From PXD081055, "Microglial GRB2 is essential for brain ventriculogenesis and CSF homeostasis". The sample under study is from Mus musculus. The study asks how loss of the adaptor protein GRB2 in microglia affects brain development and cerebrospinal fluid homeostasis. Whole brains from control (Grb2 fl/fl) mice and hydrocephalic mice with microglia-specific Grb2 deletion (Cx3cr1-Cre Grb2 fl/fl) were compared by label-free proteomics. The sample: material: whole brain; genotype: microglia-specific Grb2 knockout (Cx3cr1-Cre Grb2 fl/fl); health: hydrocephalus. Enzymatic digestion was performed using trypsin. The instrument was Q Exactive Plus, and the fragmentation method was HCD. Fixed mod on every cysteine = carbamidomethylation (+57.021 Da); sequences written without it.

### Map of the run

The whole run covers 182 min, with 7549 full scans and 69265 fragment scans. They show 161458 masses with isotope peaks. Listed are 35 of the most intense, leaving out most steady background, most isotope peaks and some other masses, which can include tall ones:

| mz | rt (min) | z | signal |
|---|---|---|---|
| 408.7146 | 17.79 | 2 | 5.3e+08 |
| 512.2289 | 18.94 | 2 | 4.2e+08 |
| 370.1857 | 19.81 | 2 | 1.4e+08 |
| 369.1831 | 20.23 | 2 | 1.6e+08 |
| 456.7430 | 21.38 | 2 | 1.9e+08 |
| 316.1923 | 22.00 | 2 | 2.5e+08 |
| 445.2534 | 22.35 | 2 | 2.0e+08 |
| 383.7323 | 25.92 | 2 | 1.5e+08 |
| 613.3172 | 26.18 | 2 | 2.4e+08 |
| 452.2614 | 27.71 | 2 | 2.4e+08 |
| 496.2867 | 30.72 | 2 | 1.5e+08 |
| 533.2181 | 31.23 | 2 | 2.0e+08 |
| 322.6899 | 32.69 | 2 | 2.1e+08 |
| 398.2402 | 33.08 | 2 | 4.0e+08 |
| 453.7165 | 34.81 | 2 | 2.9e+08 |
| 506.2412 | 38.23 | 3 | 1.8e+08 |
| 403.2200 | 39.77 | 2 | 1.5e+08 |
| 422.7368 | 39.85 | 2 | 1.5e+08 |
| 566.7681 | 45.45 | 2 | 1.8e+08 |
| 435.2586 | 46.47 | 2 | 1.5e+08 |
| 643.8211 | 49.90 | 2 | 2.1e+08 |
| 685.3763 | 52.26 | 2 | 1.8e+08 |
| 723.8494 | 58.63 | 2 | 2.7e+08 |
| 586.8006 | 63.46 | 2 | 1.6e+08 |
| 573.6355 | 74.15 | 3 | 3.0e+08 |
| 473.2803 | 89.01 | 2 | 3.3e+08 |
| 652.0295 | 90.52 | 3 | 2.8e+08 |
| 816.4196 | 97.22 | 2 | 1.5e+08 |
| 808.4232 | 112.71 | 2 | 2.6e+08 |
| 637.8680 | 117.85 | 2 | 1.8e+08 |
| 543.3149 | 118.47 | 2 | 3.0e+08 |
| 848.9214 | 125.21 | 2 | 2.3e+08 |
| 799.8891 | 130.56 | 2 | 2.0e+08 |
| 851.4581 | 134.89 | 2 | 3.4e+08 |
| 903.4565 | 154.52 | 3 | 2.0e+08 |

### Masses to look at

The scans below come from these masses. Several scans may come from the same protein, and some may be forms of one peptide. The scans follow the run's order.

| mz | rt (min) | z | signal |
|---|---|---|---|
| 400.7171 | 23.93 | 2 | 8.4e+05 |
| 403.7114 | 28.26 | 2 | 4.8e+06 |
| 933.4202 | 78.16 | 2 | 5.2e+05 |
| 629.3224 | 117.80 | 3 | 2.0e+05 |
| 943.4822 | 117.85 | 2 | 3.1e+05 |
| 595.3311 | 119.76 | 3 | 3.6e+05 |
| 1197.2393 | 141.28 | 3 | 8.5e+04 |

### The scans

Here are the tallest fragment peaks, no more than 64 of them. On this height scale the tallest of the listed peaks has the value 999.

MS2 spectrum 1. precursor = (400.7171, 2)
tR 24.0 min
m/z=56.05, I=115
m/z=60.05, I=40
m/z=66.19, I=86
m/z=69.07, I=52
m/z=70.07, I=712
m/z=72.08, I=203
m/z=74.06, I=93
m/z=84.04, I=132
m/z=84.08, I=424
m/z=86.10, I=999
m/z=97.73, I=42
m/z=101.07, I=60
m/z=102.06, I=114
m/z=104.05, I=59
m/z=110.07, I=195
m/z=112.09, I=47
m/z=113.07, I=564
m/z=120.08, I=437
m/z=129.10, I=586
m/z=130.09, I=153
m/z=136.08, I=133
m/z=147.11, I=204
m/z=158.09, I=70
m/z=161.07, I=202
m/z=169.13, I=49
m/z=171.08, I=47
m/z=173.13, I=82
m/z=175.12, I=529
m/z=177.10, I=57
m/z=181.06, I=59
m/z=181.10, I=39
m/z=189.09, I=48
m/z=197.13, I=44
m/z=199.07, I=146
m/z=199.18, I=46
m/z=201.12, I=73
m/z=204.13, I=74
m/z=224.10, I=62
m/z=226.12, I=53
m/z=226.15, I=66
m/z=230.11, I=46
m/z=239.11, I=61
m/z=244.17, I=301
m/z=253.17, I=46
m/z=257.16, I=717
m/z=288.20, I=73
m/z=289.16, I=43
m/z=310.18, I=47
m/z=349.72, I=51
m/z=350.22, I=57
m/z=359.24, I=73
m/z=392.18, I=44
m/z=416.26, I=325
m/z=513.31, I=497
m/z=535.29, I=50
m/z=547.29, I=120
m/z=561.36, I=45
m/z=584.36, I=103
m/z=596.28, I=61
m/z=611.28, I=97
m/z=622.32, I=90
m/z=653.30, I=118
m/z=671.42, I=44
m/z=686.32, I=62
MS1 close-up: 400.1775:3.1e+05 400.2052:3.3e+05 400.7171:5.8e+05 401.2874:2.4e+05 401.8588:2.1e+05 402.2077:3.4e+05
Fragment matches: S immonium = 60.05, P immonium = 70.07, E-H2O immonium = 84.04, L/I immonium = 86.10, a1 = 102.06, R-NH3 immonium = 112.09, y1-NH3 = 158.09, y1 = 175.12, a2 = 189.09, b2-H2O = 199.07, internal APG = 226.12, y5++ = 257.16, y2 = 288.20, y3 = 359.24, y4 = 416.26, y5 = 513.31
Best candidate: ESAPGALR 0.99

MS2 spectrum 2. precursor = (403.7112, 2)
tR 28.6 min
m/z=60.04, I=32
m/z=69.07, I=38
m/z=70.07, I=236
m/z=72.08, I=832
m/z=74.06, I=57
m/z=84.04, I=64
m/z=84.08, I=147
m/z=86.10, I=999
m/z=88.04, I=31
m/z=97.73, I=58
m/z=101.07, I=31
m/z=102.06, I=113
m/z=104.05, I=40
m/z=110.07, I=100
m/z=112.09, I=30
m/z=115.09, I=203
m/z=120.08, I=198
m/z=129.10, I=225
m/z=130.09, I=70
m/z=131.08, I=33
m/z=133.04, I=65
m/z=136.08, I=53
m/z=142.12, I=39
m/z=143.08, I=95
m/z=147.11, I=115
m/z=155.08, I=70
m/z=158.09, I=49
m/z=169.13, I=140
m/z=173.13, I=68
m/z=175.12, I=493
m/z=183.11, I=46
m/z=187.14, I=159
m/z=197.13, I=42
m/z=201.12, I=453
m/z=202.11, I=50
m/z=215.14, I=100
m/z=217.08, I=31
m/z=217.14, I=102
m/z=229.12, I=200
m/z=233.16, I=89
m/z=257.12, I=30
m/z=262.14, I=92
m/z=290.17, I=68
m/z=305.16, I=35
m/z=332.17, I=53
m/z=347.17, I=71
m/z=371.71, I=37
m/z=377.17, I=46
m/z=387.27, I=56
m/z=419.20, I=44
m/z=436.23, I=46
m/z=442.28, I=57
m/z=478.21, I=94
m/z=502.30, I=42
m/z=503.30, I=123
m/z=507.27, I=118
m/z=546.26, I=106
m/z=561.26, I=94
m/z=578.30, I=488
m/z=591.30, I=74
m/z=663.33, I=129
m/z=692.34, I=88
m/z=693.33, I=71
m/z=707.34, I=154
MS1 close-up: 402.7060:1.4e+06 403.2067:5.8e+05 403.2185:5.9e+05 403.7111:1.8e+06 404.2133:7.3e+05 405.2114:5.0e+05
Fragment matches: V immonium = 72.08, E-H2O immonium = 84.04, E immonium = 102.06, R-NH3 immonium = 112.09, F immonium = 120.08, y1-NH3 = 158.09, y1 = 175.12, a2 = 201.12, b2 = 229.12, internal AAN = 257.12, y2-NH3 = 305.16, y3-NH3 = 419.20, y3 = 436.23, y4 = 507.27, y5 = 578.30, y6 = 707.34
Best candidate: VEAANFR 0.99

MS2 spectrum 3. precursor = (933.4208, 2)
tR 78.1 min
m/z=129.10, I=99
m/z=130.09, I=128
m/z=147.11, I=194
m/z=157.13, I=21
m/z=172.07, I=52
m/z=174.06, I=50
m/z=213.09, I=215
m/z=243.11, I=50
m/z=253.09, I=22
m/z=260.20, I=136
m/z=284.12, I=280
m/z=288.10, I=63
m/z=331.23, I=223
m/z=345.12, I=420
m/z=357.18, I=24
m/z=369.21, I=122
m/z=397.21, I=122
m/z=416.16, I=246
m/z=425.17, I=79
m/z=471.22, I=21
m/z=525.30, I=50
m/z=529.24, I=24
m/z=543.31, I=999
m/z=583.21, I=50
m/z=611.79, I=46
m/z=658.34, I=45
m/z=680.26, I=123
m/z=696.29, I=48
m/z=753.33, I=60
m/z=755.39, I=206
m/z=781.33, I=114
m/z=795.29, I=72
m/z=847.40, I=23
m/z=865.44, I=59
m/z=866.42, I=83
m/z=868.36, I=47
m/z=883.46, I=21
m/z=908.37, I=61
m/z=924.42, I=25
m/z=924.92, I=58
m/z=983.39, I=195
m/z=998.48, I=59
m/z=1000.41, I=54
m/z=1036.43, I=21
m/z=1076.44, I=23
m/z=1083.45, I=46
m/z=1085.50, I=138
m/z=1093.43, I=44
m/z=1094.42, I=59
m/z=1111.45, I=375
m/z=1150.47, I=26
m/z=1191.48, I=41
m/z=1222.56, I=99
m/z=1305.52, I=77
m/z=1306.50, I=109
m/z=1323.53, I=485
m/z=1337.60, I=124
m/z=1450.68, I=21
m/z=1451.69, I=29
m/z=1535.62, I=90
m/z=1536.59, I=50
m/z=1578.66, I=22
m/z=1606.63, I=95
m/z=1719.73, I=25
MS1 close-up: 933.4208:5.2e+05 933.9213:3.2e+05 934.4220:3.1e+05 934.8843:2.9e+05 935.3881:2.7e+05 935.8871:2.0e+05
Fragment matches: nothing assigned
Best candidate: no confident match

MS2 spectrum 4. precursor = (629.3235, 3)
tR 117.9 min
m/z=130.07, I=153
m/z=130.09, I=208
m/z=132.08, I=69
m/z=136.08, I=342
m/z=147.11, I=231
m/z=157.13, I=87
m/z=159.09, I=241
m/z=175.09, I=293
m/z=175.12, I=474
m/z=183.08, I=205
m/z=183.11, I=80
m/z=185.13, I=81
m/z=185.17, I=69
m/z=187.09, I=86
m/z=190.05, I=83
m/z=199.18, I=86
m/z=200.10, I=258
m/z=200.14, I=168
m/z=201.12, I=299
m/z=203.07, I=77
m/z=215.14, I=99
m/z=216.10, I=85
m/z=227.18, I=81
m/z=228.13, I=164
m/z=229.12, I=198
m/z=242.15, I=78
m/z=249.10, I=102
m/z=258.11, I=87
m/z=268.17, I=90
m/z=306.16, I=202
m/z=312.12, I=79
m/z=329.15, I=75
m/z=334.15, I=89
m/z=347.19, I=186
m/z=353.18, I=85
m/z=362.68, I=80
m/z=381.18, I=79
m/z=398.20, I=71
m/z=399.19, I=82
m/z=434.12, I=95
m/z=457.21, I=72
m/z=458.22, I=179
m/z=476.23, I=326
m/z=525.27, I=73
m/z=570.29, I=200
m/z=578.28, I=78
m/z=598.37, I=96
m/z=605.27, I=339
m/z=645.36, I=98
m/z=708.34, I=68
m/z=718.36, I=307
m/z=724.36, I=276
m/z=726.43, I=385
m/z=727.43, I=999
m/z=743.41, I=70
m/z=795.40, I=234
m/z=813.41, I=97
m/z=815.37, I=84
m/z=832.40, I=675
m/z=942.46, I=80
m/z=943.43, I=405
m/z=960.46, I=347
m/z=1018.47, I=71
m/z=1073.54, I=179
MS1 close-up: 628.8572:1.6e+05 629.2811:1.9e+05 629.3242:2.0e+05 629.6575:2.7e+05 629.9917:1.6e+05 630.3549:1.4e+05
Fragment matches: y1-NH3 = 130.09, y1 = 147.11, internal LA-CO = 157.13, b2-NH3 = 183.08, internal LA = 185.13, b2 = 200.10, internal NL-CO = 200.14, internal NL = 228.13, internal QL = 242.15, internal QE = 258.11, b3-NH3 = 312.12, b3 = 329.15, y3 = 347.19, b4 = 457.21, y4-H2O = 458.22, y4 = 476.23, b5 = 570.29, y5 = 605.27, y6 = 718.36, b7-H2O = 724.36, b8-H2O = 795.40, b8 = 813.41, y7-NH3 = 815.37, y7 = 832.40, y8-H2O = 942.46, y8-NH3 = 943.43, y8 = 960.46, y9 = 1073.54
Best candidate: AQEQLATALQNLEEAEK 0.99

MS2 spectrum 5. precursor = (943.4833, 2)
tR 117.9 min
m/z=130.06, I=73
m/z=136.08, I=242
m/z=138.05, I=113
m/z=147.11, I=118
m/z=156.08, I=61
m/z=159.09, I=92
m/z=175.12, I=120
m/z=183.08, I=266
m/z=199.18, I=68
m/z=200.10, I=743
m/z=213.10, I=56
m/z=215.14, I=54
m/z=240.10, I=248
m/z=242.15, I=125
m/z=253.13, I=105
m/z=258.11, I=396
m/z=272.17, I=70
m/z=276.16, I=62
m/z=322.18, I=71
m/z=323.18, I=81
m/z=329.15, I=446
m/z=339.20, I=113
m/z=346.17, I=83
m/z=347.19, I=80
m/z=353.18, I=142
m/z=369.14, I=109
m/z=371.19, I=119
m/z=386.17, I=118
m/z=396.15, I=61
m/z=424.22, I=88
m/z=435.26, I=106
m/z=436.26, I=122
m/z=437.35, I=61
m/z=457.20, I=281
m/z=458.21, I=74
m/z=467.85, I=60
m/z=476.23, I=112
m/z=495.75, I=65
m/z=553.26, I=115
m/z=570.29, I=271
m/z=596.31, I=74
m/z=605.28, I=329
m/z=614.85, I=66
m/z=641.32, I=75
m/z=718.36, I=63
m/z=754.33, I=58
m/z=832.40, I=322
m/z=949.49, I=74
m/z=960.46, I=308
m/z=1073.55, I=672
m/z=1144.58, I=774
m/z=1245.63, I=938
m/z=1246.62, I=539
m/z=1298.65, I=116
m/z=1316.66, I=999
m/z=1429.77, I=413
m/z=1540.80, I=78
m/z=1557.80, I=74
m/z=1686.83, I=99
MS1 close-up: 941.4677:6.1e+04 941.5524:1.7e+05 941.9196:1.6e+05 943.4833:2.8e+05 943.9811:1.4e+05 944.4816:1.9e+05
Same neutral mass as scan 4, at another charge and at about the same time. The peaks in common include that scan's y1, y3, y4, y5, y6, y7, y8 and y9.
Fragment matches: y1 = 147.11, b2-NH3 = 183.08, b2 = 200.10, internal QE-H2O = 240.10, internal QL = 242.15, internal QE = 258.11, y2 = 276.16, b3 = 329.15, y3 = 347.19, internal EQL-H2O = 353.18, internal EQL = 371.19, internal QEQ = 386.17, b4 = 457.20, y4 = 476.23, b5-NH3 = 553.26, b5 = 570.29, y5 = 605.28, b6 = 641.32, y6 = 718.36, y7 = 832.40, y8 = 960.46, y9 = 1073.55, y10 = 1144.58, y11 = 1245.63, y12-H2O = 1298.65, y12 = 1316.66, y13 = 1429.77, y14-NH3 = 1540.80, y14 = 1557.80, y15 = 1686.83
Best candidate: AQEQLATALQNLEEAEK 0.99

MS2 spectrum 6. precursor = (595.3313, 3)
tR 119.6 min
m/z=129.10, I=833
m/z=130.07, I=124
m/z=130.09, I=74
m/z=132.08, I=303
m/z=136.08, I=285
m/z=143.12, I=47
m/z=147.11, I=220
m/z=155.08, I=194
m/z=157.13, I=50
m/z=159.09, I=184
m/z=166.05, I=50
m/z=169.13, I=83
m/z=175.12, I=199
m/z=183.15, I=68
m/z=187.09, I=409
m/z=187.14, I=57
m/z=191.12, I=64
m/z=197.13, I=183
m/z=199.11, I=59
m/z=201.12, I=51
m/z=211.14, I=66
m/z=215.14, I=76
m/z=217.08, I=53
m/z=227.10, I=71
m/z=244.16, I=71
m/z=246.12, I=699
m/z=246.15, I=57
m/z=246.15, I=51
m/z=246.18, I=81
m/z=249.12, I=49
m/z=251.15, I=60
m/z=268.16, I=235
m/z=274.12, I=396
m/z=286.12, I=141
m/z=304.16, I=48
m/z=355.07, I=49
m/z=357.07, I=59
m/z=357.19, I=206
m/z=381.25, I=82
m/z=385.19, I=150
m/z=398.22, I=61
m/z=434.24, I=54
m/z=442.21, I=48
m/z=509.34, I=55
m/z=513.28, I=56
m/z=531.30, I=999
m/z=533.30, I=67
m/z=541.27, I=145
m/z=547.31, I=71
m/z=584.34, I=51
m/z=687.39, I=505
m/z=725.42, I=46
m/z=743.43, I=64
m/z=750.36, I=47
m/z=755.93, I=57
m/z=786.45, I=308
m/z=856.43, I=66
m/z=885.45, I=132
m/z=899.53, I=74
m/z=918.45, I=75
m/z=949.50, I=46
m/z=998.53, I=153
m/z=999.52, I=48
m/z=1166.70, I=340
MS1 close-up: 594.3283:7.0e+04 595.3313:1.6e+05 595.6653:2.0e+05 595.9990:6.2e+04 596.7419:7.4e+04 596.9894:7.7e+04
Fragment matches: y1-H2O = 129.10, y1-NH3 = 130.09, y1 = 147.11, internal PG = 155.08, W immonium = 159.09, internal VP-CO = 169.13, internal VP = 197.13, internal DT = 217.08, a2 = 246.12, y2 = 246.18, internal PGL = 268.16, b2 = 274.12, internal PGM = 286.12, internal PGLL = 381.25, internal VPGM = 385.19, y4 = 434.24, y5 = 531.30, y7 = 687.39, y15++ = 755.93, y8 = 786.45, b8 = 885.45, y9 = 899.53, b9 = 998.53, y12 = 1166.70
Best candidate: SWDTKPGLLVGVPGMVK 0.99

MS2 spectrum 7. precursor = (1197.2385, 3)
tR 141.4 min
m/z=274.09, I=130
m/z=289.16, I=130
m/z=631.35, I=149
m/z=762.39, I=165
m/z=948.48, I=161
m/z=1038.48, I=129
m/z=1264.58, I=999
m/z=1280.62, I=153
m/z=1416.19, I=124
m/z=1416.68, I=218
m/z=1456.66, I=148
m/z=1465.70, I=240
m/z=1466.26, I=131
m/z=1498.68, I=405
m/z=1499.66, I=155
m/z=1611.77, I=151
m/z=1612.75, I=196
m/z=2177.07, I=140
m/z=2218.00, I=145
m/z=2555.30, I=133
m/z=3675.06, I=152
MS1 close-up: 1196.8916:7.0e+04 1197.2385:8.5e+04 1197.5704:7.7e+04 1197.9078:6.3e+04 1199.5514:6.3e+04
Fragment matches: y9 = 1038.48, y11 = 1264.58, y24++ = 1280.62, y27++ = 1416.19, y28++ = 1465.70, y13 = 1498.68, y14 = 1611.77
Best candidate: VTAGDSEVEAAAQ[+0.9840]AAGIHDAILSFPEGYETQVGER 0.45

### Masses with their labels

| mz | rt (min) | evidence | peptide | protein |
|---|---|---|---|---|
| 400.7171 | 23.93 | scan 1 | ESAPGALR | Ggt7 |
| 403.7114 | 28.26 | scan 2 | VEAANFR | Ggt7 |
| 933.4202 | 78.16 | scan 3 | unlabelled | - |
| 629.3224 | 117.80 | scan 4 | AQEQLATALQNLEEAEK | Tpm4 |
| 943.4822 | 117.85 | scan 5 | AQEQLATALQNLEEAEK | Tpm4 |
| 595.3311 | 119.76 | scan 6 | SWDTKPGLLVGVPGMVK | Ggt7 |
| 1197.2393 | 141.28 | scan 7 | VTAGDSEVEAAAQ[+0.9840]AAGIHDAILSFPEGYETQVGER (only a guess) | Abcb6, if the peptide is right |

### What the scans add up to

- Scans 1, 2 and 6: 3 peptides of Glutathione hydrolase 7 (Ggt7, Q99JP7). These scans cover residues 207-214, 221-237 and 442-448 of its 662 residues.